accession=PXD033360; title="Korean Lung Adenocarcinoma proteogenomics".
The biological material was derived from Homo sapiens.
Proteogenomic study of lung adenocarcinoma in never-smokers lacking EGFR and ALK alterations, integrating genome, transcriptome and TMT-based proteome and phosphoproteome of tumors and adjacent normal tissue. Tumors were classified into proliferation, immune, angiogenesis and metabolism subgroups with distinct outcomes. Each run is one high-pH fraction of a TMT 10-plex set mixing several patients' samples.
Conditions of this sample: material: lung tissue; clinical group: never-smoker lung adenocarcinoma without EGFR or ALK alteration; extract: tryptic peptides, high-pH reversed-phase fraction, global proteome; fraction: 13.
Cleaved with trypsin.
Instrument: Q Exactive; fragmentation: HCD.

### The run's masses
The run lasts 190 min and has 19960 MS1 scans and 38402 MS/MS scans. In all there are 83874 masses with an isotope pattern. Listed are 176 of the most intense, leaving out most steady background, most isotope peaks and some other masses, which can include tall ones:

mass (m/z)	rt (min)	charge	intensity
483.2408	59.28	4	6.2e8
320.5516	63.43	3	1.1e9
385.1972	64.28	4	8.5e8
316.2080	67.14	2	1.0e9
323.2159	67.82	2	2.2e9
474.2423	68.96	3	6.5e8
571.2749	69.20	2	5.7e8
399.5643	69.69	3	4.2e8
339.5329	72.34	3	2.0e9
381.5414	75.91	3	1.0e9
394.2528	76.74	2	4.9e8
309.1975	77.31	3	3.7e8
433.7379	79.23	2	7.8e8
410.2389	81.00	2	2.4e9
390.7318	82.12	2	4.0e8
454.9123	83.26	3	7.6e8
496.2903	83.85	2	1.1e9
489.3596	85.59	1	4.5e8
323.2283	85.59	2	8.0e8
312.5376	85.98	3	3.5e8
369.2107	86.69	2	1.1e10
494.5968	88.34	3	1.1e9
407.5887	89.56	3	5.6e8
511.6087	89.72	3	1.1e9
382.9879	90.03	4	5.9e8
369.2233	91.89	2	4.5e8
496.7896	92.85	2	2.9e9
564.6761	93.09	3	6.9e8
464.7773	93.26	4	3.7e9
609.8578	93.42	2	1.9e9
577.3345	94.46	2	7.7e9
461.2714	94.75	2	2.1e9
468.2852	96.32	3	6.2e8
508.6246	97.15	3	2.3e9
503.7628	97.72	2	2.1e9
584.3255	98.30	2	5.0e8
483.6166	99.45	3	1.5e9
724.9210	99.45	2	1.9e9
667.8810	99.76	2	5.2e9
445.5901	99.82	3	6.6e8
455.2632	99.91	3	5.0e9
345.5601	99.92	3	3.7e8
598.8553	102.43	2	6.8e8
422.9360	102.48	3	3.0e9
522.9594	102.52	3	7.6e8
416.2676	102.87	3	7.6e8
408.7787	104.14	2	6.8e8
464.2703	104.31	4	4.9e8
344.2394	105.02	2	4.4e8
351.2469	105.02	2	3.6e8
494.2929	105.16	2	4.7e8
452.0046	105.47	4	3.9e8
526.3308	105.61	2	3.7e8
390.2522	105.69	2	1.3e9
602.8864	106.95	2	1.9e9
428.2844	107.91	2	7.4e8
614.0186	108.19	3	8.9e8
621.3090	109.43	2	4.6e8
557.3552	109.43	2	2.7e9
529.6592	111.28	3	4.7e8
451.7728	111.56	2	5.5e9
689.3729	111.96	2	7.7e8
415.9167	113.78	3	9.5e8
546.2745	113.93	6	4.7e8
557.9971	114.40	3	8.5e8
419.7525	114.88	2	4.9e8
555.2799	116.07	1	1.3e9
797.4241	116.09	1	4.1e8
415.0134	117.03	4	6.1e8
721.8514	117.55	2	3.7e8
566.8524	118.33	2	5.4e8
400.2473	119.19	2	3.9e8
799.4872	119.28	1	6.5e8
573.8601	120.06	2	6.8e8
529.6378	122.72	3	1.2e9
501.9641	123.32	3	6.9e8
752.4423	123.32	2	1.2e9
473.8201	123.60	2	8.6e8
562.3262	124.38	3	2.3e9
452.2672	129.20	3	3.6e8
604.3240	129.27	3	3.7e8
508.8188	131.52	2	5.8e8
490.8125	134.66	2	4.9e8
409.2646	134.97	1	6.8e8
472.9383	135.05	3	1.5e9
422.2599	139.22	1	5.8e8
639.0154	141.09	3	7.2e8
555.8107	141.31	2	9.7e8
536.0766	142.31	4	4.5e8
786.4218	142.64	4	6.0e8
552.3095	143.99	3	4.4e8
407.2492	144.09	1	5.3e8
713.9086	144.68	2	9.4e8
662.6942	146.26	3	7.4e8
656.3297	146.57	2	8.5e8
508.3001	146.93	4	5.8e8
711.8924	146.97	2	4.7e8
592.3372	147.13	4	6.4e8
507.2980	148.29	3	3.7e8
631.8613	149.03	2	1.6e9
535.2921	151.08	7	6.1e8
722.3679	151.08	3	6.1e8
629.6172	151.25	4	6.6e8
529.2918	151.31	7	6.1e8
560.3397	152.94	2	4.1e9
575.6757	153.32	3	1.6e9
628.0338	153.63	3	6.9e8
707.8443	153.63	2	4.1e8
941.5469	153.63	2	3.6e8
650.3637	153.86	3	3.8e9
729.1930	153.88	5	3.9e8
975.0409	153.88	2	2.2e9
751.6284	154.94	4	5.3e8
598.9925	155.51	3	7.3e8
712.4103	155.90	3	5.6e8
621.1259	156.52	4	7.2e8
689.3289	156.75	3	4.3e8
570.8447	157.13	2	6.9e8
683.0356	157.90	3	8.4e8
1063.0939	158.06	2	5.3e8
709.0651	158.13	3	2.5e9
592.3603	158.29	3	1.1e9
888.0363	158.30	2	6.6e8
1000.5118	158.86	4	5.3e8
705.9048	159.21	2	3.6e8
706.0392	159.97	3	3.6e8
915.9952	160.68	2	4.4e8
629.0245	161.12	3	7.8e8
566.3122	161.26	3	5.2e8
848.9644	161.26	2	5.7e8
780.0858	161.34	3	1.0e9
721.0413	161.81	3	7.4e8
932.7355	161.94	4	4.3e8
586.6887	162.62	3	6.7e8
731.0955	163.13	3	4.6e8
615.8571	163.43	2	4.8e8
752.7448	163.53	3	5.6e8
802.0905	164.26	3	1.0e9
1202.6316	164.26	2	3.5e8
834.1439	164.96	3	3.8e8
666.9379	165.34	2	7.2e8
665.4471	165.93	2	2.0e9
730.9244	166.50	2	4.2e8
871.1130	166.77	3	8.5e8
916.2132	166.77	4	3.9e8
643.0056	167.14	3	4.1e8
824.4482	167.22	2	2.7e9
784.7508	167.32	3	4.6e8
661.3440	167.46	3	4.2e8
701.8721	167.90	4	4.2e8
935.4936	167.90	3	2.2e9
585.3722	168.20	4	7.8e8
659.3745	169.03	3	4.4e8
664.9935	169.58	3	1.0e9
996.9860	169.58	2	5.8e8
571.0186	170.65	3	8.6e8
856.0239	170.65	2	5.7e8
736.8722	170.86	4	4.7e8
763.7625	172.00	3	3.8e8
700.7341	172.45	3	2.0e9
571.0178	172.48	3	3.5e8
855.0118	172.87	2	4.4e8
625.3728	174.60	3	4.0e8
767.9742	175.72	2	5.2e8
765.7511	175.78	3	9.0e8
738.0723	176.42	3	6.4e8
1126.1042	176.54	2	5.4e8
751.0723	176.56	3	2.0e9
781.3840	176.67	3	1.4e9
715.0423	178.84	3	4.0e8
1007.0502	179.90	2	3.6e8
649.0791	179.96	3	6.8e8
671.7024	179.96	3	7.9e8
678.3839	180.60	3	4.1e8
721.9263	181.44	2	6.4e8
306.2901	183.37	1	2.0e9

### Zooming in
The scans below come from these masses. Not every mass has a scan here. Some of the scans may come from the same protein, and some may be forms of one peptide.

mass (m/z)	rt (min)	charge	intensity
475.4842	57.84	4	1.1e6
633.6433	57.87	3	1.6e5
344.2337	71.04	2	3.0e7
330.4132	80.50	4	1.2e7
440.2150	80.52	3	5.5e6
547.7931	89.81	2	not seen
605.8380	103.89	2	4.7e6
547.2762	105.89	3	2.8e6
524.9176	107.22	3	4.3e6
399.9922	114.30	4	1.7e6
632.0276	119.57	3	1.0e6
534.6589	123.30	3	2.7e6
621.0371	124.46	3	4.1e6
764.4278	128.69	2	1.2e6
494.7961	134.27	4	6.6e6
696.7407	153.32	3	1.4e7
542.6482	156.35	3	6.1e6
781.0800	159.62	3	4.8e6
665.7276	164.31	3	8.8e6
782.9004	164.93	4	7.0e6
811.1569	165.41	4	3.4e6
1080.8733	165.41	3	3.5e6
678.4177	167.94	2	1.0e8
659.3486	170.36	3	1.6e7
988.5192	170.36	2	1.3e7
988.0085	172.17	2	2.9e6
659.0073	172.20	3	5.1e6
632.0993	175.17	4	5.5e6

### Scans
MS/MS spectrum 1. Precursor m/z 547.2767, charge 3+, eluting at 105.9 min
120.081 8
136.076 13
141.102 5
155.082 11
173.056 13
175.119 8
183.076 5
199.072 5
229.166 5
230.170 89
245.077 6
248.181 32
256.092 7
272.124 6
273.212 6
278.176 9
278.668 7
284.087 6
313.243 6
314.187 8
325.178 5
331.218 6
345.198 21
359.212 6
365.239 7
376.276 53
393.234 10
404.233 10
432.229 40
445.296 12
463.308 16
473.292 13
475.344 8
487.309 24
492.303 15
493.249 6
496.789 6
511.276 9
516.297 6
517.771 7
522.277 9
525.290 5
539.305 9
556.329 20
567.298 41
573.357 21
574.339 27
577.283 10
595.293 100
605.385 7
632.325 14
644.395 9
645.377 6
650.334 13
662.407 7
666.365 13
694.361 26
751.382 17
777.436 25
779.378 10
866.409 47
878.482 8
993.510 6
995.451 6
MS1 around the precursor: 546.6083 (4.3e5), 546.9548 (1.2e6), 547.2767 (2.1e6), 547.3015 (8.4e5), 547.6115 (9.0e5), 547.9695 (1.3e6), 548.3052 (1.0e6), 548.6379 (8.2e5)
Labelled peaks: -
Shortlist: no peptide assigned

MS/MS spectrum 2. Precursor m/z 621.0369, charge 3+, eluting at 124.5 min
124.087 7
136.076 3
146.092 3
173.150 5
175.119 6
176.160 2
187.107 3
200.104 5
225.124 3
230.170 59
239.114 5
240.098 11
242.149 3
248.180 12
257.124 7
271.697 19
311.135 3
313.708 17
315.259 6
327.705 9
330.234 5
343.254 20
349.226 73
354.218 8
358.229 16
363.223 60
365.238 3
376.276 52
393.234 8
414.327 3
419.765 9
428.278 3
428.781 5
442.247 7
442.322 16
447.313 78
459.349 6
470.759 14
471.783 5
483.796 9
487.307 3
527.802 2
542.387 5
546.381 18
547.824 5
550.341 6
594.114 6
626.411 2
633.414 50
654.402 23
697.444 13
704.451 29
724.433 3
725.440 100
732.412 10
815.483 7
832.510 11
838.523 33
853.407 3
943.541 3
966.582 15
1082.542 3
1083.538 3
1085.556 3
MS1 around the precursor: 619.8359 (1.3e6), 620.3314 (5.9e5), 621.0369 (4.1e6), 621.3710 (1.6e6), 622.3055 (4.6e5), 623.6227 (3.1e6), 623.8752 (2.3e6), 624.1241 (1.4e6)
Labelled peaks: -
Shortlist: unidentified

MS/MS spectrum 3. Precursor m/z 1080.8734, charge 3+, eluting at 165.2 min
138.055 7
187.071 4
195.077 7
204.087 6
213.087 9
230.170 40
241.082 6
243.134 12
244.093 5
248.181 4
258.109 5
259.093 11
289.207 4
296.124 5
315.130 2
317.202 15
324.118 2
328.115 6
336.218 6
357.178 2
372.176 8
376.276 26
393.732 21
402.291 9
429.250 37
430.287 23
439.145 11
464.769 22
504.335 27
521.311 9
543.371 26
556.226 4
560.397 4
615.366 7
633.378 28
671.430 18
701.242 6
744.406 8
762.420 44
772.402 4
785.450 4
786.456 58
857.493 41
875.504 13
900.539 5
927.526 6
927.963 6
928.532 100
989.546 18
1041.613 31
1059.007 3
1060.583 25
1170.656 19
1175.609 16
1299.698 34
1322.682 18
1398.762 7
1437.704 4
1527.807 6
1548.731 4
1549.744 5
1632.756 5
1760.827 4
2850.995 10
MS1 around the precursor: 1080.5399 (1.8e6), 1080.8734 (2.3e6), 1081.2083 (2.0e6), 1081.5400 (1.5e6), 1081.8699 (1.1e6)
Labelled peaks: 376.276 [y1 +K(tmt)]; 504.335 [y2 +Q]; 633.378 [y3 +E]; 762.420 [y4 +E]; 875.504 [y5 +I]; 989.546 [y6 +N]; 1060.583 [y7 +A]; 1175.609 [y8 +D]; 1322.682 [y9 +F]; 1437.704 [y10 +D]; 317.202 [b1 +(tmt)-S]; 430.287 [b2 +L]; 543.371 [b3 +L]; 671.430 [b4 +Q]; 786.456 [b5 +D]; 857.493 [b6 +A]; 928.532 [b7 +A]; 1041.613 [b8 +I]; 1170.656 [b9 +E]; 1299.698 [b10 +E]; 1398.762 [b11 +V]; 1527.807 [b12 +E]; 615.366 [y3-H2O]; 744.406 [y4-H2O]; 429.250 [y5-H2O²⁺]; 1548.731 [y11-H2O]; 289.207 [a1]; 402.291 [a2]; 900.539 [a7]; 187.071 [int(DA)]; 241.082 [int(EE-H2O)]; 243.134 [int(IE)]; 244.093 [int(QD)]; 258.109 [int(EQ)]; 259.093 [int(EE)]; 315.130 [int(QDA)]; 357.178 [int(LQD)]; 372.176 [int(IEE)]; 230.170 [intact tag]; 1549.744 [y11-H2O iso1]
Shortlist:
1) (tmt)-SLLQDAAIEEVEM(ox)EDFDANIEEQK(tmt), probability 90%
Protein: YLP motif-containing protein 1 (YLPM1, P49750)

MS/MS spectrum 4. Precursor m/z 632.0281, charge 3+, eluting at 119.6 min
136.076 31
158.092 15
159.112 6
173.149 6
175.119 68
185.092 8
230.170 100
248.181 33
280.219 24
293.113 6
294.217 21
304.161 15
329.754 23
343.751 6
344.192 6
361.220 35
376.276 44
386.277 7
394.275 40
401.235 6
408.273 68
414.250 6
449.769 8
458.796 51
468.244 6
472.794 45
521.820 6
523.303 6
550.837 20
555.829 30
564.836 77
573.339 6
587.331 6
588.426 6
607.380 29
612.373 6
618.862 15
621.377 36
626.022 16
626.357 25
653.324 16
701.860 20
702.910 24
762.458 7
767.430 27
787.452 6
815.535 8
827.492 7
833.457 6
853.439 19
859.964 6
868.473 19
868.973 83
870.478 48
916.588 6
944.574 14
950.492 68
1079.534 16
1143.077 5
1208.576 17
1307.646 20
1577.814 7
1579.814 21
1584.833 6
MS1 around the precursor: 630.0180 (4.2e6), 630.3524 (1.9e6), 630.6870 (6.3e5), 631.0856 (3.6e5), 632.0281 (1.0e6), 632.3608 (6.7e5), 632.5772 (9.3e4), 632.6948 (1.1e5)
Labelled peaks: 175.119 [y1 +R]; 361.220 [y3 +SV]; 653.324 [y5 +YE]; 853.439 [y7 +SI]; 950.492 [y8 +P]; 1079.534 [y9 +E]; 1208.576 [y10 +E]; 1307.646 [y11 +V]; 294.217 [b1²⁺ +(tmt)-K(tmt)]; 343.751 [b2²⁺ +V]; 815.535 [b3 +E]; 408.273 [b3²⁺]; 944.574 [b4 +E]; 472.794 [b4²⁺]; 564.836 [b6²⁺ +PS]; 621.377 [b7²⁺ +I]; 702.910 [b8²⁺ +Y]; 767.430 [b9²⁺ +E]; 158.092 [y1-NH3]; 344.192 [y3-NH3]; 555.829 [b6-H2O²⁺]; 612.373 [b7-H2O²⁺]; 916.588 [a4]; 626.022 [parent-H2O³⁺]; 626.357 [parent-NH3³⁺]; 185.092 [int(PS)]; 293.113 [int(YE)]; 136.076 [imm Y]; 230.170 [intact tag]
Shortlist:
1) (tmt)-K(tmt)VEEPSIYESVR, probability 99%
Protein: Dual adapter for phosphotyrosine and 3-phosphotyrosine and 3-phosphoinositide (DAPP1, Q9UN19)

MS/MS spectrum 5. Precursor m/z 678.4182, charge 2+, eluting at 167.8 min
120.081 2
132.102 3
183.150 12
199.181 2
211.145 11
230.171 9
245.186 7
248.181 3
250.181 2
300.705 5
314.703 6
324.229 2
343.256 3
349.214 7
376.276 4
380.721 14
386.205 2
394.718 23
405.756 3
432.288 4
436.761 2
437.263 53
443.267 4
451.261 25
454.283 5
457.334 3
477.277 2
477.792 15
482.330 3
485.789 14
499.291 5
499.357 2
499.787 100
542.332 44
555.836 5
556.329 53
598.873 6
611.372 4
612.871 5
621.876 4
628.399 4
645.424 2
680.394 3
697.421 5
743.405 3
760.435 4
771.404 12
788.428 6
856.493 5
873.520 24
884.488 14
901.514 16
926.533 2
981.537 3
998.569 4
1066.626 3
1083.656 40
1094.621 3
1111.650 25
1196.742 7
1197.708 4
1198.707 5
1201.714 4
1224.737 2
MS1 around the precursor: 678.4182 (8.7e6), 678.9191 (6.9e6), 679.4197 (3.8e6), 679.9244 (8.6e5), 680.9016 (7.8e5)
Labelled peaks: 132.102 [y1 +I]; 245.186 [y2 +I]; 343.256 [b1 +(tmt)-L]; 499.357 [b2 +R]; 628.399 [b3 +E]; 788.428 [b4 +C(cam)]; 394.718 [b4²⁺]; 901.514 [b5 +L]; 451.261 [b5²⁺]; 998.569 [b6 +P]; 499.787 [b6²⁺]; 1111.650 [b7 +L]; 556.329 [b7²⁺]; 1224.737 [b8 +I]; 612.871 [b8²⁺]; 482.330 [b2-NH3]; 611.372 [b3-NH3]; 771.404 [b4-NH3]; 386.205 [b4-NH3²⁺]; 884.488 [b5-NH3]; 981.537 [b6-NH3]; 1094.621 [b7-NH3]; 760.435 [a4]; 873.520 [a5]; 1083.656 [a7]; 1196.742 [a8]; 183.150 [int(LP-CO)]; 211.145 [int(LP)]; 324.229 [int(LPL)]; 230.171 [intact tag]
Shortlist:
1) (tmt)-LREC(cam)LPLII, probability 99%
Protein: Small ribosomal subunit protein eS4, X isoform (RPS4X, P62701)

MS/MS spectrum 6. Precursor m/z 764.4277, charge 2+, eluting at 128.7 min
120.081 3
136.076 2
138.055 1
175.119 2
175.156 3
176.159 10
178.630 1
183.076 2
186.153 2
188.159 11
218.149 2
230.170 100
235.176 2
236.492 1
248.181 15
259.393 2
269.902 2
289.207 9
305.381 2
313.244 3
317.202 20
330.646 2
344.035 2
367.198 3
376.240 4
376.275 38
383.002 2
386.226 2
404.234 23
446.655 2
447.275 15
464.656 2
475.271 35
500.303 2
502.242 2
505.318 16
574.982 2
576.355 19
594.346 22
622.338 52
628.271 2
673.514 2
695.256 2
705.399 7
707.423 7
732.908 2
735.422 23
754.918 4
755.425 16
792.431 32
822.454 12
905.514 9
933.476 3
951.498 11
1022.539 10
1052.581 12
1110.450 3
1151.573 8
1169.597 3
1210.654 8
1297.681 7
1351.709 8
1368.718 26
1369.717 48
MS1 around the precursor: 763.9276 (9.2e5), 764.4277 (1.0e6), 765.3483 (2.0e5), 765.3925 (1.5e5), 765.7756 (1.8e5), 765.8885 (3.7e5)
Labelled peaks: 376.275 [y1 +K(tmt)]; 505.318 [y2 +E]; 576.355 [y3 +A]; 705.399 [y4 +E]; 792.431 [y5 +S]; 905.514 [y6 +I]; 1052.581 [y7 +F]; 1210.654 [y9 +SA]; 317.202 [b1 +(tmt)-S]; 404.234 [b2 +S]; 475.271 [b3 +A]; 622.338 [b4 +F]; 735.422 [b5 +I]; 822.454 [b6 +S]; 951.498 [b7 +E]; 1022.539 [b8 +A]; 1151.573 [b9 +E]; 386.226 [b2-H2O]; 289.207 [a1]; 376.240 [a2]; 447.275 [a3]; 594.346 [a4]; 707.423 [a5]; 754.918 [parent-H2O²⁺]; 120.081 [imm F]; 230.170 [intact tag]; 755.425 [parent-H2O²⁺ iso1]
Shortlist:
1) (tmt)-SSAFISEAEK(tmt) selected as M+1, probability 99%
Protein: Fer-1-like protein 6 (FER1L6, Q2WGJ9)

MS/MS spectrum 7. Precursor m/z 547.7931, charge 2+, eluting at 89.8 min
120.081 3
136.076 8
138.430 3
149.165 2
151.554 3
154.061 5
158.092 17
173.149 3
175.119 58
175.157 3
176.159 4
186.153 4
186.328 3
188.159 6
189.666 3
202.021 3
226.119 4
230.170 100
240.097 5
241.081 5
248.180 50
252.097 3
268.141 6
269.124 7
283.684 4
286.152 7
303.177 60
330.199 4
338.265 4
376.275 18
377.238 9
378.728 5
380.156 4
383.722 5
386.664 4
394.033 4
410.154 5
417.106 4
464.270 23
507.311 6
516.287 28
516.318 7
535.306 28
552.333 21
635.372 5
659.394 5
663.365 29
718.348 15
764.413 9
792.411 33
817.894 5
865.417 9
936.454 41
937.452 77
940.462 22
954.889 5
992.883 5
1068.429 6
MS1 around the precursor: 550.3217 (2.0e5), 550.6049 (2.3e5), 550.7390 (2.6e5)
Labelled peaks: 175.119 [y1 +R]; 303.177 [y2 +Q]; 718.348 [y6]; 377.238 [b1 +(tmt)-F]; 464.270 [b2 +S]; 535.306 [b3 +A]; 663.365 [b4 +Q]; 792.411 [b5 +E]; 158.092 [y1-NH3]; 286.152 [y2-NH3]; 507.311 [a3]; 635.372 [a4]; 764.413 [a5]; 120.081 [imm F]; 230.170 [intact tag]
Shortlist:
1) (tmt)-FSAQEQR, probability 99%
Protein: Kelch domain-containing protein 7A (KLHDC7A, Q5VTJ3)

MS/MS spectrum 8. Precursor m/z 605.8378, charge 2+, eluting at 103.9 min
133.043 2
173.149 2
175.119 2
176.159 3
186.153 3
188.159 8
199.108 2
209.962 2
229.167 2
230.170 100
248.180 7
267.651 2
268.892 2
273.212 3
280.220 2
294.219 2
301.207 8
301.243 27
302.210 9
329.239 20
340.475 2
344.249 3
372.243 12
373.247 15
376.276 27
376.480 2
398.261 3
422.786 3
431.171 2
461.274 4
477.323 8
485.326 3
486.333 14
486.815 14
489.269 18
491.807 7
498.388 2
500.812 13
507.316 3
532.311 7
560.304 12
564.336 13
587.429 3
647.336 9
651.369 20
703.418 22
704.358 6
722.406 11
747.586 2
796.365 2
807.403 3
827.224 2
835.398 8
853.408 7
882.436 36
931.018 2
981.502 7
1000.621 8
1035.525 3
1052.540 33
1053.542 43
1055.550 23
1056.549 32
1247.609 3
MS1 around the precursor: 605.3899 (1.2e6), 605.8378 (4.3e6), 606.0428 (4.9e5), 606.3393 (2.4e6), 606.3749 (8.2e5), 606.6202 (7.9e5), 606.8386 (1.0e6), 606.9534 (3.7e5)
Labelled peaks: 376.276 [y1 +K(tmt)]; 507.316 [y2 +M]; 564.336 [y3 +G]; 651.369 [y4 +S]; 722.406 [y5 +A]; 882.436 [y6 +C(cam)]; 329.239 [b1 +(tmt)-V]; 489.269 [b2 +C(cam)]; 560.304 [b3 +A]; 647.336 [b4 +S]; 704.358 [b5 +G]; 835.398 [b6 +M]; 301.243 [a1]; 461.274 [a2]; 532.311 [a3]; 807.403 [a6]; 133.043 [imm C(cam)]; 230.170 [intact tag]
Shortlist:
1) (tmt)-VC(cam)ASGMK(tmt), probability 99%
Protein: Acetyl-CoA acetyltransferase, mitochondrial (ACAT1, P24752)

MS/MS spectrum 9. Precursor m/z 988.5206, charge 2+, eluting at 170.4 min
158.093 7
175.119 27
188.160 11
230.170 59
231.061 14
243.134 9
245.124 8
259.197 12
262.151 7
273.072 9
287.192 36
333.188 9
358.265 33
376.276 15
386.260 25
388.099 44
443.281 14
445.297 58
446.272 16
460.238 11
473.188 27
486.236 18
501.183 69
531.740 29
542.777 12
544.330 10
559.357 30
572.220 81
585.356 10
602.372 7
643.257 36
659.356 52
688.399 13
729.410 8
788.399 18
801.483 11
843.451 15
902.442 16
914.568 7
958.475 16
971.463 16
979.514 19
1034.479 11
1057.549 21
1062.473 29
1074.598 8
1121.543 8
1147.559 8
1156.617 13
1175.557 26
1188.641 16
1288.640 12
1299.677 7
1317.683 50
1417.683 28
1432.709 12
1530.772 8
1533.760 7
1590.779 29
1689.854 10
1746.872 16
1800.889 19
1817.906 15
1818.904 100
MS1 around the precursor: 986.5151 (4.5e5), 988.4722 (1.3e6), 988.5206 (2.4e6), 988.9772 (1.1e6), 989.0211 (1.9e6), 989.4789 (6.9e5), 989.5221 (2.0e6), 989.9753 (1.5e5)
Labelled peaks: 175.119 [y1 +R]; 262.151 [y2 +S]; 333.188 [y3 +A]; 446.272 [y4 +L]; 559.357 [y5 +I]; 688.399 [y6 +E]; 801.483 [y7 +I]; 914.568 [y8 +L]; 1074.598 [y9 +C(cam)]; 1188.641 [y10 +N]; 1317.683 [y11 +E]; 1432.709 [y12 +D]; 1533.760 [y13 +T]; 1590.779 [y14 +G]; 1689.854 [y15 +V]; 287.192 [b1 +(tmt)-G]; 386.260 [b2 +V]; 443.281 [b3 +G]; 544.330 [b4 +T]; 659.356 [b5 +D]; 788.399 [b6 +E]; 902.442 [b7 +N]; 1062.473 [b8 +C(cam)]; 1175.557 [b9 +L]; 1288.640 [b10 +I]; 1417.683 [b11 +E]; 1530.772 [b12 +I]; 158.093 [y1-NH3]; 245.124 [y2-NH3]; 1299.677 [y11-H2O]; 259.197 [a1]; 358.265 [a2]; 1034.479 [a8]; 1147.559 [a9]; 979.514 [parent-H2O²⁺]; 243.134 [int(IE)]; 230.170 [intact tag]
Shortlist:
1) (tmt)-GVGTDENC(cam)LIEILASR, probability 99%
Protein: Annexin A10 (ANXA10, Q9UJ72)

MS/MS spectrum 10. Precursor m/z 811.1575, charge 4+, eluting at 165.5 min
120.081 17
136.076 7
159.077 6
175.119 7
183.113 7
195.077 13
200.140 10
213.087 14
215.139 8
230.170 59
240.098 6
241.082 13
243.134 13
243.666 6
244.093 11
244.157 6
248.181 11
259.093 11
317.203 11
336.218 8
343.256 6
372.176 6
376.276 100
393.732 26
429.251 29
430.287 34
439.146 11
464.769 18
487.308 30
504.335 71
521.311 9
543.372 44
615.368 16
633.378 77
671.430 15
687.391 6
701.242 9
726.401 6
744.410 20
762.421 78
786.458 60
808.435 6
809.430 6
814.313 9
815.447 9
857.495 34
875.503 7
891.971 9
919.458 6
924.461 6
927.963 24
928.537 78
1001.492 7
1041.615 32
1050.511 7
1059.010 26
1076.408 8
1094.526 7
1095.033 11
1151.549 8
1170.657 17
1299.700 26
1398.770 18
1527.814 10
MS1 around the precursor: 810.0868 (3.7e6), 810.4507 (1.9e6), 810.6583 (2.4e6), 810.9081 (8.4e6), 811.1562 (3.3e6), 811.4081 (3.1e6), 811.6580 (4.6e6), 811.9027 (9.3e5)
Labelled peaks: 376.276 [y1 +K(tmt)]; 504.335 [y2 +Q]; 633.378 [y3 +E]; 762.421 [y4 +E]; 875.503 [y5 +I]; 317.203 [b1 +(tmt)-S]; 430.287 [b2 +L]; 543.372 [b3 +L]; 671.430 [b4 +Q]; 786.458 [b5 +D]; 857.495 [b6 +A]; 928.537 [b7 +A]; 1041.615 [b8 +I]; 1170.657 [b9 +E]; 1299.700 [b10 +E]; 1398.770 [b11 +V]; 1527.814 [b12 +E]; 487.308 [y2-NH3]; 244.157 [y2-NH3²⁺]; 615.368 [y3-H2O]; 744.410 [y4-H2O]; 429.251 [y5-H2O²⁺]; 215.139 [int(IE-CO)]; 241.082 [int(EE-H2O)]; 243.134 [int(IE)]; 244.093 [int(QD)]; 259.093 [int(EE)]; 372.176 [int(IEE)]; 120.081 [imm F]; 230.170 [intact tag]
Shortlist:
1) (tmt)-SLLQDAAIEEVEM(ox)EDFDANIEEQK(tmt) selected as M+1, probability 90%
Protein: YLP motif-containing protein 1 (YLPM1, P49750)

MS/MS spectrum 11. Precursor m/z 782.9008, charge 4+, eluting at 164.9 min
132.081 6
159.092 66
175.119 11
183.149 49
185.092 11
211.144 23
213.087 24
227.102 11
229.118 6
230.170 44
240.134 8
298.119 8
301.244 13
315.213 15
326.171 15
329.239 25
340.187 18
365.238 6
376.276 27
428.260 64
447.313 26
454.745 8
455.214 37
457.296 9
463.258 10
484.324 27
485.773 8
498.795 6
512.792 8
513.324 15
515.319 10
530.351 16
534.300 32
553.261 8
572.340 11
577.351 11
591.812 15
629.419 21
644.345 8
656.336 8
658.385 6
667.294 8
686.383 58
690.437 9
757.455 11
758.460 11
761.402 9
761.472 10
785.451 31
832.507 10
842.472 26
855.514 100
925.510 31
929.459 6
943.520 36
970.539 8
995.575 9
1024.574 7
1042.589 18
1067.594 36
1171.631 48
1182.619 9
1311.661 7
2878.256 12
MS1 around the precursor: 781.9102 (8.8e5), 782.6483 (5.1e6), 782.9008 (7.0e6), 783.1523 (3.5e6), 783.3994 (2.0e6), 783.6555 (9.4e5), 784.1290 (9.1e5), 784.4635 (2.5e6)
Labelled peaks: 376.276 [y1 +K(tmt)]; 447.313 [y2 +A]; 329.239 [b1 +(tmt)-V]; 515.319 [b2 +W]; 572.340 [b3 +G]; 686.383 [b4 +N]; 785.451 [b5 +V]; 842.472 [b6 +G]; 943.520 [b7 +T]; 1042.589 [b8 +V]; 1171.631 [b9 +E]; 530.351 [y3-CH4SO]; 629.419 [y4-CH4SO]; 758.460 [y5-CH4SO]; 855.514 [y6-CH4SO]; 970.539 [y7-CH4SO]; 1067.594 [y8-CH4SO]; 1182.619 [y9-CH4SO]; 1311.661 [y10-CH4SO]; 925.510 [b7-H2O]; 1024.574 [b8-H2O]; 301.244 [a1]; 658.385 [a4]; 757.455 [a5]; 326.171 [int(DPI)]; 340.187 [int(PIE)]; 455.214 [int(DPIE)]; 667.294 [int(PIEDPD)]; 159.092 [imm W]; 230.170 [intact tag]
Shortlist:
1) (tmt)-VWGNVGTVEWADPIEDPDPEVM(ox)AK(tmt), probability 90%
Protein: Heterogeneous nuclear ribonucleoprotein Q (SYNCRIP, O60506)

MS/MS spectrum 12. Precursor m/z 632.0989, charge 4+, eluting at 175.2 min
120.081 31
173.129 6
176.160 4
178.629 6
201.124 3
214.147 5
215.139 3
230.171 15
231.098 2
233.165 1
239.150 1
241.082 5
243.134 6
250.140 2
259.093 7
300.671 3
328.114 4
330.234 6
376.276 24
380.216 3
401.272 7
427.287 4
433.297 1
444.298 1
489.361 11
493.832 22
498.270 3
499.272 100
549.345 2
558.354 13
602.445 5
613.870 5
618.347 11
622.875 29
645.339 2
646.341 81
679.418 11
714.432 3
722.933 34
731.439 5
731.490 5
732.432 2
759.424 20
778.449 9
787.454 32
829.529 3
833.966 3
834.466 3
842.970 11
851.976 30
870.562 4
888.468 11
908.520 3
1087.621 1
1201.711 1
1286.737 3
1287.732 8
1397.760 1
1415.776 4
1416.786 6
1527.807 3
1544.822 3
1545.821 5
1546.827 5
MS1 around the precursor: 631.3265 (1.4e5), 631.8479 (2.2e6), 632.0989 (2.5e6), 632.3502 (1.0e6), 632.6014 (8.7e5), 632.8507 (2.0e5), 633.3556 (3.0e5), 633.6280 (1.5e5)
Labelled peaks: 376.276 [y1 +K(tmt)]; 489.361 [y2 +I]; 602.445 [y3 +L]; 731.490 [y4 +E]; 444.298 [y5²⁺ +R]; 493.832 [y6²⁺ +V]; 558.354 [y7²⁺ +E]; 622.875 [y8²⁺ +E]; 679.418 [y9²⁺ +I]; 722.933 [y10²⁺ +S]; 787.454 [y11²⁺ +E]; 851.976 [y12²⁺ +E]; 908.520 [y13²⁺ +L]; 870.562 [y5-NH3]; 549.345 [y7-H2O²⁺]; 613.870 [y8-H2O²⁺]; 778.449 [y11-H2O²⁺]; 842.970 [y12-H2O²⁺]; 499.272 [b3-CH4SO]; 646.341 [b4-CH4SO]; 759.424 [b5-CH4SO]; 888.468 [b6-CH4SO]; 173.129 [int(SI-CO)]; 201.124 [int(SI)]; 215.139 [int(LE-CO)]; 231.098 [int(EE-CO)]; 241.082 [int(EE-H2O)]; 243.134 [int(LE)]; 259.093 [int(EE)]; 120.081 [imm F]; 230.171 [intact tag]
Shortlist:
1) (tmt)-M(ox)ADFLEESIEEVRELIK(tmt), probability 90%
Protein: Fer-1-like protein 6 (FER1L6, Q2WGJ9)

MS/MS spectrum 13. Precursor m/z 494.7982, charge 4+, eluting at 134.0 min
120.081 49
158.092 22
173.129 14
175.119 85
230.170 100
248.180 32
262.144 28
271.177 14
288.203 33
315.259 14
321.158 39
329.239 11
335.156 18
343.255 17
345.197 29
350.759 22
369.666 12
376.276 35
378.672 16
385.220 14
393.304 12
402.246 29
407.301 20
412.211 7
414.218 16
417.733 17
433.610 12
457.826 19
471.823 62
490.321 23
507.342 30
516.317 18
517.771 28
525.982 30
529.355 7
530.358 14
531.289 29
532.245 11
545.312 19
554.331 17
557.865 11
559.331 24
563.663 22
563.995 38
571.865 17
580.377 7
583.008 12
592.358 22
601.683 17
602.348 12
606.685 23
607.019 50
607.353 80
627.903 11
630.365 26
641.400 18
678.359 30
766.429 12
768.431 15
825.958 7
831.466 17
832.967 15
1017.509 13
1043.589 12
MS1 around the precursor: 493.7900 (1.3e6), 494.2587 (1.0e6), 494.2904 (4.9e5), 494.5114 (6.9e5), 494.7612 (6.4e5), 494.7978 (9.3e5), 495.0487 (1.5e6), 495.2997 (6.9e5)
Labelled peaks: 175.119 [y1 +R]; 288.203 [y2 +L]; 402.246 [y3 +N]; 531.289 [y4 +E]; 678.359 [y5 +F]; 417.733 [y6²⁺ +R]; 517.771 [y8²⁺ +AE]; 545.312 [y11³⁺ +K(tmt)LE]; 343.255 [b1 +(tmt)-I]; 350.759 [b2²⁺ +K(tmt)]; 407.301 [b3²⁺ +L]; 471.823 [b4²⁺ +E]; 507.342 [b5²⁺ +A]; 571.865 [b6²⁺ +E]; 433.610 [b7³⁺ +R]; 563.663 [b10³⁺ +FEN]; 158.092 [y1-NH3]; 271.177 [y2-NH3]; 385.220 [y3-NH3]; 1017.509 [y8-NH3]; 641.400 [b7-NH3²⁺]; 315.259 [a1]; 120.081 [imm F]; 230.170 [intact tag]; 563.995 [b10³⁺ iso1]
Shortlist:
1) (tmt)-IK(tmt)LEAERFENLR, probability 99%
Protein: Serine--tRNA ligase, cytoplasmic (SARS1, P49591)

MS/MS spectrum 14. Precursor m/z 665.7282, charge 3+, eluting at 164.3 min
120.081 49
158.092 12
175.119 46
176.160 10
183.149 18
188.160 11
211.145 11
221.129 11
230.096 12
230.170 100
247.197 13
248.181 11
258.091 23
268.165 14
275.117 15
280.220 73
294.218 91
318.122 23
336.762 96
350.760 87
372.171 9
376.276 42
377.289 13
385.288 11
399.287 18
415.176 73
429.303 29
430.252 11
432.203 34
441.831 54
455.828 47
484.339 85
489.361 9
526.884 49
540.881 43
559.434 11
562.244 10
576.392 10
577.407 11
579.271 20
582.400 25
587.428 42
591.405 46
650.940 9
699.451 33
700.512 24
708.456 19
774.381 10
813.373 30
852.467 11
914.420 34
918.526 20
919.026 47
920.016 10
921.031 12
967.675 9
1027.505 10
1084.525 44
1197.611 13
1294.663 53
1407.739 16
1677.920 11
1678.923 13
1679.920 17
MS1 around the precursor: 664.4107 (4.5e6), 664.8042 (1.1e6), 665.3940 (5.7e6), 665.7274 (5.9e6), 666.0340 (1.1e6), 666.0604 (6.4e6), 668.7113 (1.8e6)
Labelled peaks: 175.119 [y1 +R]; 432.203 [y3 +PC(cam)]; 579.271 [y4 +F]; 813.373 [y6 +FS]; 914.420 [y7 +T]; 1027.505 [y8 +L]; 1084.525 [y9 +G]; 1197.611 [y10 +L]; 1294.663 [y11 +P]; 1407.739 [y12 +L]; 587.428 [b1 +(tmt)-K(tmt)]; 294.218 [b1²⁺]; 700.512 [b2 +L]; 350.760 [b2²⁺]; 399.287 [b3²⁺ +P]; 455.828 [b4²⁺ +L]; 967.675 [b5 +G]; 484.339 [b5²⁺]; 540.881 [b6²⁺ +L]; 591.405 [b7²⁺ +T]; 708.456 [b9²⁺ +FS]; 158.092 [y1-NH3]; 318.122 [y2-NH3]; 415.176 [y3-NH3]; 562.244 [y4-NH3]; 582.400 [b7-H2O²⁺]; 699.451 [b9-H2O²⁺]; 559.434 [a1]; 183.149 [int(LP-CO)]; 211.145 [int(LP)]; 230.096 [int(PC(cam)-CO)]; 258.091 [int(PC(cam))]; 268.165 [int(PLG)]; 120.081 [imm F]; 230.170 [intact tag]
Shortlist:
1) (tmt)-K(tmt)LPLGLTFSFPC(cam)R selected as M+1, probability 99%
Protein: Hexokinase HKDC1 (HKDC1, Q2TB90)

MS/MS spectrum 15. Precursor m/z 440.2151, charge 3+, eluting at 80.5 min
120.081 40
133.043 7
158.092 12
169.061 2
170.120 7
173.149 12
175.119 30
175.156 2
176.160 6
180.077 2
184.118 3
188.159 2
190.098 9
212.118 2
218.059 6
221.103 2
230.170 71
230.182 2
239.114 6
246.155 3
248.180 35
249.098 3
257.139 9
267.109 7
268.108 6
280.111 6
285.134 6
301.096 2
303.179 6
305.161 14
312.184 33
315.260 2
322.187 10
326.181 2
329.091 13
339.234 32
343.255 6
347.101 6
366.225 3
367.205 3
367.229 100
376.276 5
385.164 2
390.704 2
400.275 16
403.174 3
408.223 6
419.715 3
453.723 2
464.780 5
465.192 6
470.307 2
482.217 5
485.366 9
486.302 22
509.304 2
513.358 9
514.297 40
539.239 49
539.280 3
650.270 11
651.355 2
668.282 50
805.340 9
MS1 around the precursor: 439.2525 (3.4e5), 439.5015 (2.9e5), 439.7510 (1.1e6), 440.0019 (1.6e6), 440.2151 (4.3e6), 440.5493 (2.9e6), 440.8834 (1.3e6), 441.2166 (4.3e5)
Labelled peaks: 175.119 [y1 +R]; 322.187 [y2 +F]; 482.217 [y3 +C(cam)]; 539.239 [y4 +G]; 668.282 [y5 +E]; 805.340 [y6 +H]; 403.174 [y6²⁺]; 367.229 [b1 +(tmt)-H]; 184.118 [b1²⁺]; 514.297 [b2 +F]; 651.355 [b3 +H]; 326.181 [b3²⁺]; 390.704 [b4²⁺ +E]; 158.092 [y1-NH3]; 305.161 [y2-NH3]; 465.192 [y3-NH3]; 650.270 [y5-H2O]; 339.234 [a1]; 486.302 [a2]; 218.059 [int(GC(cam))]; 239.114 [int(HE-CO)]; 249.098 [int(HE-H2O)]; 257.139 [int(FH-CO)]; 267.109 [int(HE)]; 285.134 [int(FH)]; 329.091 [int(EGC(cam)-H2O)]; 347.101 [int(EGC(cam))]; 120.081 [imm F]; 133.043 [imm C(cam)]; 230.170 [intact tag]
Shortlist:
1) (tmt)-HFHEGC(cam)FR, probability 99%
Protein: Four and a half LIM domains protein 3 (FHL3, Q13643)

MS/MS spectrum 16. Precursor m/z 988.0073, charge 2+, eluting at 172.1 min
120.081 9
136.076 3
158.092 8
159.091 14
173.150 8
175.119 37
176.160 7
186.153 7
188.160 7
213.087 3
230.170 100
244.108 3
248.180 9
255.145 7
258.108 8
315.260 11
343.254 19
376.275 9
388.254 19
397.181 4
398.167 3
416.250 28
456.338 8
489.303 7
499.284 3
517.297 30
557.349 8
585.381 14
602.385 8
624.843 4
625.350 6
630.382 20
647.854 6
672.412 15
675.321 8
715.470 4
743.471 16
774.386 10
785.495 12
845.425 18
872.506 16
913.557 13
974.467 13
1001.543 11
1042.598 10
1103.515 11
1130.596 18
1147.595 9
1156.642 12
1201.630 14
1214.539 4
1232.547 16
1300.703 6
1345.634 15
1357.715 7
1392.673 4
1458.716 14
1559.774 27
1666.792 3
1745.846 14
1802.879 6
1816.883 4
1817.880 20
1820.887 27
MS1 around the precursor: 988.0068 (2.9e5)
Labelled peaks: 175.119 [y1 +R]; 675.321 [y5]; 774.386 [y6 +V]; 845.425 [y7 +A]; 974.467 [y8 +E]; 1103.515 [y9 +E]; 1232.547 [y10 +E]; 1345.634 [y11 +L]; 1458.716 [y12 +L]; 1559.774 [y13 +T]; 416.250 [b1 +(tmt)-W]; 517.297 [b2 +T]; 630.382 [b3 +L]; 743.471 [b4 +L]; 872.506 [b5 +E]; 1001.543 [b6 +E]; 1130.596 [b7 +E]; 1201.630 [b8 +A]; 1300.703 [b9 +V]; 1357.715 [b10 +G]; 158.092 [y1-NH3]; 1214.539 [y10-H2O]; 499.284 [b2-H2O]; 388.254 [a1]; 489.303 [a2]; 602.385 [a3]; 715.470 [a4]; 244.108 [int(GW)]; 258.108 [int(QE)]; 159.091 [imm W]; 230.170 [intact tag]
Shortlist:
1) (tmt)-WTLLEEEAVGWQER, probability 99%
Protein: Apolipoprotein B receptor (APOBR, Q0VD83)
Looks chimeric with: (tmt)-LLESLQENHFQEDEQFLGAVMPR (3+, m/z 987.17): 456.338 [b2]; 585.381 [b3]; 672.412 [b4]; 785.495 [b5]; 913.557 [b6]; 1042.598 [b7]; 1147.595 [y10]; 1156.642 [b8]; 1666.792 [y14]

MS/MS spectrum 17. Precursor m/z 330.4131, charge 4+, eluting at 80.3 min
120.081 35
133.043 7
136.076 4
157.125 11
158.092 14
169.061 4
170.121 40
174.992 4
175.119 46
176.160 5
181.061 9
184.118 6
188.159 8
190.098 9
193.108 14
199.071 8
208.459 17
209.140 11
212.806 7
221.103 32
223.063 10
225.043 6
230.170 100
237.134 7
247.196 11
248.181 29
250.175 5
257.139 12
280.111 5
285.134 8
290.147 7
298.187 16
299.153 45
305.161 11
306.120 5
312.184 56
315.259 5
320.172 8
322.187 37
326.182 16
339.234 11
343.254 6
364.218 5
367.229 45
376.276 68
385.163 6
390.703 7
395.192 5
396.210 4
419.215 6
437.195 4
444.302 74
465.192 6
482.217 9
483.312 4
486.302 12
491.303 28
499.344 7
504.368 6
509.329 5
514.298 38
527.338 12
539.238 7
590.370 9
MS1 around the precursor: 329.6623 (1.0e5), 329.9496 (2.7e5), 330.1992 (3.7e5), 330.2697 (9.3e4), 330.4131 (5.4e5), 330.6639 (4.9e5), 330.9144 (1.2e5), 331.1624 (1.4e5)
The same neutral mass as scan 15, in a different charge state and at about the same time. Shared peaks include scan 15's b1²⁺, b2, b3²⁺, b4²⁺, y1, y2, y3 and y4.
Labelled peaks: 175.119 [y1 +R]; 322.187 [y2 +F]; 482.217 [y3 +C(cam)]; 539.238 [y4 +G]; 367.229 [b1 +(tmt)-H]; 184.118 [b1²⁺]; 514.298 [b2 +F]; 326.182 [b3²⁺ +H]; 390.703 [b4²⁺ +E]; 419.215 [b5²⁺ +G]; 158.092 [y1-NH3]; 305.161 [y2-NH3]; 465.192 [y3-NH3]; 339.234 [a1]; 486.302 [a2]; 120.081 [imm F]; 133.043 [imm C(cam)]; 230.170 [intact tag]
Shortlist:
1) (tmt)-HFHEGC(cam)FR, probability 99%
Protein: Four and a half LIM domains protein 3 (FHL3, Q13643)

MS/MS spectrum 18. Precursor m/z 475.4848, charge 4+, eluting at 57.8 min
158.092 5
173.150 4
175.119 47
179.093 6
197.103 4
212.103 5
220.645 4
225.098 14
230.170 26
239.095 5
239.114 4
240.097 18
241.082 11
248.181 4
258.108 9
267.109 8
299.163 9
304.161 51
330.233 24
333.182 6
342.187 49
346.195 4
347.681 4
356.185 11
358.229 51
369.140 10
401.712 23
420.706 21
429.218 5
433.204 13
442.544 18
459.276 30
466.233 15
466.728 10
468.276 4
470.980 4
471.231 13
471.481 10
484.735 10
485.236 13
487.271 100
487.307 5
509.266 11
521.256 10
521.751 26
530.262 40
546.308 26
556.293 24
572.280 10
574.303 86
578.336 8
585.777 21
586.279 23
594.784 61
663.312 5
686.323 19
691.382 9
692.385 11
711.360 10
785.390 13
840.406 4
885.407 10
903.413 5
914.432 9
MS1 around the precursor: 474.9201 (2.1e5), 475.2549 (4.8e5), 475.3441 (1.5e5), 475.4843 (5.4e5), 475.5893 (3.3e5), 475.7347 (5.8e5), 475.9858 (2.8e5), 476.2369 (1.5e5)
Labelled peaks: 175.119 [y1 +R]; 304.161 [y2 +E]; 433.204 [y3 +E]; 401.712 [y6²⁺ +VNR]; 466.233 [y7²⁺ +E]; 530.262 [y8²⁺ +Q]; 594.784 [y9²⁺ +E]; 663.312 [y10²⁺ +H]; 442.544 [y10³⁺]; 358.229 [b1 +(tmt)-Q]; 487.271 [b2 +E]; 574.303 [b3 +S]; 711.360 [b4 +H]; 356.185 [b4²⁺]; 840.406 [b5 +E]; 420.706 [b5²⁺]; 484.735 [b6²⁺ +Q]; 158.092 [y1-NH3]; 572.280 [y4-NH3]; 686.323 [y5-NH3]; 785.390 [y6-NH3]; 914.432 [y7-NH3]; 521.256 [y8-H2O²⁺]; 521.751 [y8-NH3²⁺]; 585.777 [y9-H2O²⁺]; 556.293 [b3-H2O]; 330.233 [a1]; 459.276 [a2]; 546.308 [a3]; 470.980 [parent-H2O⁴⁺]; 471.231 [parent-NH3⁴⁺]; 197.103 [int(SH-CO)]; 225.098 [int(SH)]; 239.114 [int(HE-CO)]; 240.097 [int(EQ-H2O)]; 258.108 [int(EQ)]; 267.109 [int(HE)]; 230.170 [intact tag]; 471.481 [parent-NH3⁴⁺ iso1]; 586.279 [y9-H2O²⁺ iso1]
Shortlist:
1) (tmt)-QESHEQEVNREER, probability 99%
Protein: Apolipoprotein B receptor (APOBR, Q0VD83)

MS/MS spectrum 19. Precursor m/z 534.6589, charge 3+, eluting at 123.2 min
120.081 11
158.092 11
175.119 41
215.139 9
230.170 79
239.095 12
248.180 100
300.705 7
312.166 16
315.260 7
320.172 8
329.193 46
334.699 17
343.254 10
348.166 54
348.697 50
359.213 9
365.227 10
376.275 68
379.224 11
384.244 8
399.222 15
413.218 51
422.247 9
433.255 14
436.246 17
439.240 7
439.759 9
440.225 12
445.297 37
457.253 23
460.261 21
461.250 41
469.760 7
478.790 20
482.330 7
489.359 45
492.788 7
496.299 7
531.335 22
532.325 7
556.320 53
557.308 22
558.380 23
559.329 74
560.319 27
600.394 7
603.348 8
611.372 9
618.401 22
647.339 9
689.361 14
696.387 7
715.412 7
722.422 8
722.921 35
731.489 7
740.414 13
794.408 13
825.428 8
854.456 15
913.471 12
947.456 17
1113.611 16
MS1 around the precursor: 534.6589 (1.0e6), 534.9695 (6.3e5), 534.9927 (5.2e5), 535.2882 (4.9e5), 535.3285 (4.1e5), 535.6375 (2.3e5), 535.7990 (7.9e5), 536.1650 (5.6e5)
Labelled peaks: 376.275 [y1 +K(tmt)]; 489.359 [y2 +L]; 618.401 [y3 +E]; 731.489 [y4 +L]; 343.254 [b1 +(tmt)-L]; 379.224 [b4²⁺ +REE]; 436.246 [b5²⁺ +N]; 492.788 [b6²⁺ +L]; 1113.611 [b7 +E]; 557.308 [b7²⁺]; 600.394 [y3-H2O]; 478.790 [y6-H2O²⁺]; 482.330 [b2-NH3]; 611.372 [b3-NH3]; 740.414 [b4-NH3]; 854.456 [b5-NH3]; 315.260 [a1]; 230.170 [intact tag]
Shortlist:
1) (tmt)-LREENLELK(tmt), probability 99%
Protein: TNFAIP3-interacting protein 1 (TNIP1, Q15025)

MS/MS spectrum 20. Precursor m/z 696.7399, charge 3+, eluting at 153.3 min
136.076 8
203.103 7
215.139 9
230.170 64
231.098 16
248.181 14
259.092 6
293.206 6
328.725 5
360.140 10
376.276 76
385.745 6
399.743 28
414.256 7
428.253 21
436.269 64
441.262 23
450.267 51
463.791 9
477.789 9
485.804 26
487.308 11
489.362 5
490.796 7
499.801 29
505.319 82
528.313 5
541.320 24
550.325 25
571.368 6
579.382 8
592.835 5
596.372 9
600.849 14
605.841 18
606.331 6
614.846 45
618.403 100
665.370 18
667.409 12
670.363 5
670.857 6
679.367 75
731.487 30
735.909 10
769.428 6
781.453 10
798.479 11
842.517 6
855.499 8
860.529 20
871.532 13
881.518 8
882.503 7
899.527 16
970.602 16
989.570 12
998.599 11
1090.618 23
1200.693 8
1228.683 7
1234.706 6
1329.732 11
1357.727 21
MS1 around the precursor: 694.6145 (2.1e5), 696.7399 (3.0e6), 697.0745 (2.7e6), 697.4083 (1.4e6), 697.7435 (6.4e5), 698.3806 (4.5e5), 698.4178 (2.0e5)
Labelled peaks: 376.276 [y1 +K(tmt)]; 505.319 [y2 +E]; 618.403 [y3 +L]; 731.487 [y4 +I]; 860.529 [y5 +E]; 989.570 [y6 +E]; 1090.618 [y7 +T]; 798.479 [b5]; 399.743 [b5²⁺]; 899.527 [b6 +T]; 450.267 [b6²⁺]; 998.599 [b7 +V]; 499.801 [b7²⁺]; 550.325 [b8²⁺ +T]; 1228.683 [b9 +E]; 614.846 [b9²⁺]; 1357.727 [b10 +E]; 679.367 [b10²⁺]; 735.909 [b11²⁺ +I]; 487.308 [y2-H2O]; 842.517 [y5-H2O]; 596.372 [b3-NH3]; 667.409 [b4-NH3]; 781.453 [b5-NH3]; 881.518 [b6-H2O]; 882.503 [b6-NH3]; 441.262 [b6-H2O²⁺]; 490.796 [b7-H2O²⁺]; 541.320 [b8-H2O²⁺]; 605.841 [b9-H2O²⁺]; 606.331 [b9-NH3²⁺]; 670.363 [b10-H2O²⁺]; 670.857 [b10-NH3²⁺]; 871.532 [a6]; 970.602 [a7]; 1200.693 [a9]; 1329.732 [a10]; 203.103 [int(TE-CO)]; 231.098 [int(TE)]; 259.092 [int(EE)]; 360.140 [int(TEE)]; 230.170 [intact tag]
Shortlist:
1) (tmt)-RNLANTVTEEILEK(tmt), probability 99%
Protein: Heterogeneous nuclear ribonucleoprotein Q (SYNCRIP, O60506)

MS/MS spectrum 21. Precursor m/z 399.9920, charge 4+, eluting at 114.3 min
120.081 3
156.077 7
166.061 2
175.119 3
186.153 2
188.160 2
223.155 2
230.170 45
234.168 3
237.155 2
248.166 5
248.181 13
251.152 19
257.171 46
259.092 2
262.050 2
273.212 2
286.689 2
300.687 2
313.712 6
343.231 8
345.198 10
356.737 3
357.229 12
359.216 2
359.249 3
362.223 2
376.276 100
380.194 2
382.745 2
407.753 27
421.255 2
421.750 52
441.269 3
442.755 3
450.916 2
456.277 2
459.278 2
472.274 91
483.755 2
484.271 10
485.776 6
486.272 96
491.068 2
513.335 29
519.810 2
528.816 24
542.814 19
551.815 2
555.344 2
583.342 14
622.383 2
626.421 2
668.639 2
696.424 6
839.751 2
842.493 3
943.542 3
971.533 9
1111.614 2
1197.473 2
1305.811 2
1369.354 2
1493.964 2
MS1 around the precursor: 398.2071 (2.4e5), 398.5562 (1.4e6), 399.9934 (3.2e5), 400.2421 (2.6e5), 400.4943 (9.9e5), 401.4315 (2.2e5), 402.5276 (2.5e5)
Labelled peaks: 376.276 [y1 +K(tmt)]; 513.335 [y2 +H]; 257.171 [y2²⁺]; 626.421 [y3 +L]; 313.712 [y3²⁺]; 442.755 [y5²⁺ +EE]; 345.198 [b1 +(tmt)-D]; 251.152 [b2²⁺ +R]; 300.687 [b3²⁺ +V]; 357.229 [b4²⁺ +L]; 842.493 [b5 +E]; 421.750 [b5²⁺]; 971.533 [b6 +E]; 486.272 [b6²⁺]; 542.814 [b7²⁺ +L]; 359.249 [y1-NH3]; 484.271 [b2-NH3]; 583.342 [b3-NH3]; 696.424 [b4-NH3]; 943.542 [a6]; 259.092 [int(EE)]; 380.194 [int(ELH)]; 230.170 [intact tag]
Shortlist:
1) (tmt)-DRVLEELHK(tmt), probability 99%
Protein: Isoform 6 of Tropomyosin alpha-1 chain (TPM1, P09493-6)

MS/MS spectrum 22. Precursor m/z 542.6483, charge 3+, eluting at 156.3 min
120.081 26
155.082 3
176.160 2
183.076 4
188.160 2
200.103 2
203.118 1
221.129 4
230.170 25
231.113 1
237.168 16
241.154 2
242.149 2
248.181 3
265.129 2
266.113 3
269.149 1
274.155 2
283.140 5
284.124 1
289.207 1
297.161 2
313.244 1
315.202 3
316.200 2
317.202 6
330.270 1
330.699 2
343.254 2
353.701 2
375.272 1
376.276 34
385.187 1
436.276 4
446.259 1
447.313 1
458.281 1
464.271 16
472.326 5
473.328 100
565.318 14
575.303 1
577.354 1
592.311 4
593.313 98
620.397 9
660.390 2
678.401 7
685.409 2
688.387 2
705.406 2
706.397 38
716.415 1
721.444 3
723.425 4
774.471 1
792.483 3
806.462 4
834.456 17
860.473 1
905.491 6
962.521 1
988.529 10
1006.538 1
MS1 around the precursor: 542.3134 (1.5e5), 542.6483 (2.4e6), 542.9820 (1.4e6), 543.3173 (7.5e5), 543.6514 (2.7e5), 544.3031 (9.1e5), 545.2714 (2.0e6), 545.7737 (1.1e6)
Labelled peaks: 376.276 [y1 +K(tmt)]; 473.328 [y2 +P]; 237.168 [y2²⁺]; 620.397 [y3 +F]; 721.444 [y4 +T]; 792.483 [y5 +A]; 317.202 [b1 +(tmt)-S]; 464.271 [b2 +F]; 593.313 [b3 +E]; 706.397 [b4 +I]; 834.456 [b5 +Q]; 905.491 [b6 +A]; 1006.538 [b7 +T]; 774.471 [y5-H2O]; 446.259 [b2-H2O]; 575.303 [b3-H2O]; 688.387 [b4-H2O]; 988.529 [b7-H2O]; 289.207 [a1]; 436.276 [a2]; 565.318 [a3]; 678.401 [a4]; 806.462 [a5]; 200.103 [int(QA)]; 242.149 [int(IQ)]; 120.081 [imm F]; 230.170 [intact tag]
Shortlist:
1) (tmt)-SFEIQATFPK(tmt), probability 99%
Protein: Fer-1-like protein 6 (FER1L6, Q2WGJ9)

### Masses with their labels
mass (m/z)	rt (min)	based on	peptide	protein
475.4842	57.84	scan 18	(tmt)-QESHEQEVNREER	APOBR
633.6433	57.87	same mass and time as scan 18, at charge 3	(tmt)-QESHEQEVNREER	APOBR
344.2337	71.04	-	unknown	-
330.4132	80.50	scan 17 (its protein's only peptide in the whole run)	(tmt)-HFHEGC(cam)FR	FHL3 (rests on one peptide)
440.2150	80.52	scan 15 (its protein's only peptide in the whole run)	(tmt)-HFHEGC(cam)FR	FHL3 (rests on one peptide)
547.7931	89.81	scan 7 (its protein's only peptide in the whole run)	(tmt)-FSAQEQR	KLHDC7A (rests on one peptide)
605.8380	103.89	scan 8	(tmt)-VC(cam)ASGMK(tmt)	ACAT1
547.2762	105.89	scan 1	unknown	-
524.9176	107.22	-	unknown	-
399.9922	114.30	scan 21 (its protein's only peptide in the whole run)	(tmt)-DRVLEELHK(tmt)	TPM1 (rests on one peptide)
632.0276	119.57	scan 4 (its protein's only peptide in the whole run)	(tmt)-K(tmt)VEEPSIYESVR	DAPP1 (rests on one peptide)
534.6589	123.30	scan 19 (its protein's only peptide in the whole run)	(tmt)-LREENLELK(tmt)	TNIP1 (rests on one peptide)
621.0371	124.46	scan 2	unknown	-
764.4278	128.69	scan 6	(tmt)-SSAFISEAEK(tmt) selected as M+1	FER1L6
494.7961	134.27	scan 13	(tmt)-IK(tmt)LEAERFENLR	SARS1
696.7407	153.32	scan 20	(tmt)-RNLANTVTEEILEK(tmt)	SYNCRIP
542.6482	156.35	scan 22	(tmt)-SFEIQATFPK(tmt)	FER1L6
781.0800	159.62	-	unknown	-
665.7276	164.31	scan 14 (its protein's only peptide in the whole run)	(tmt)-K(tmt)LPLGLTFSFPC(cam)R selected as M+1	HKDC1 (rests on one peptide)
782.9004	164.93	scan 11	(tmt)-VWGNVGTVEWADPIEDPDPEVM(ox)AK(tmt)	SYNCRIP
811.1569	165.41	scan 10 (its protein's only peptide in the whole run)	(tmt)-SLLQDAAIEEVEM(ox)EDFDANIEEQK(tmt) selected as M+1	YLPM1 (rests on one peptide)
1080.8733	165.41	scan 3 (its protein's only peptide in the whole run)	(tmt)-SLLQDAAIEEVEM(ox)EDFDANIEEQK(tmt)	YLPM1 (rests on one peptide)
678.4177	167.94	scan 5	(tmt)-LREC(cam)LPLII	RPS4X
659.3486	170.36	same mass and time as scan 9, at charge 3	(tmt)-GVGTDENC(cam)LIEILASR	ANXA10
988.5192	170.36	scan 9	(tmt)-GVGTDENC(cam)LIEILASR	ANXA10
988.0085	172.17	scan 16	(tmt)-WTLLEEEAVGWQER	APOBR
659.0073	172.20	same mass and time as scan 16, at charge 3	(tmt)-WTLLEEEAVGWQER	APOBR
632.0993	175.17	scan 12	(tmt)-M(ox)ADFLEESIEEVRELIK(tmt)	FER1L6

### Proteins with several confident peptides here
- Scans 6, 12 and 22: 3 peptides of Fer-1-like protein 6 (FER1L6, Q2WGJ9). These scans cover residues 603-619, 640-649 and 1408-1417 of its 1857 residues.
- Scans 11 and 20: 2 peptides of Heterogeneous nuclear ribonucleoprotein Q (SYNCRIP, O60506). These scans cover residues 313-336 and 343-356 of its 623 residues.
- Scans 16 and 18: 2 peptides of Apolipoprotein B receptor (APOBR, Q0VD83). These scans cover residues 160-172 and 881-894 of its 1097 residues.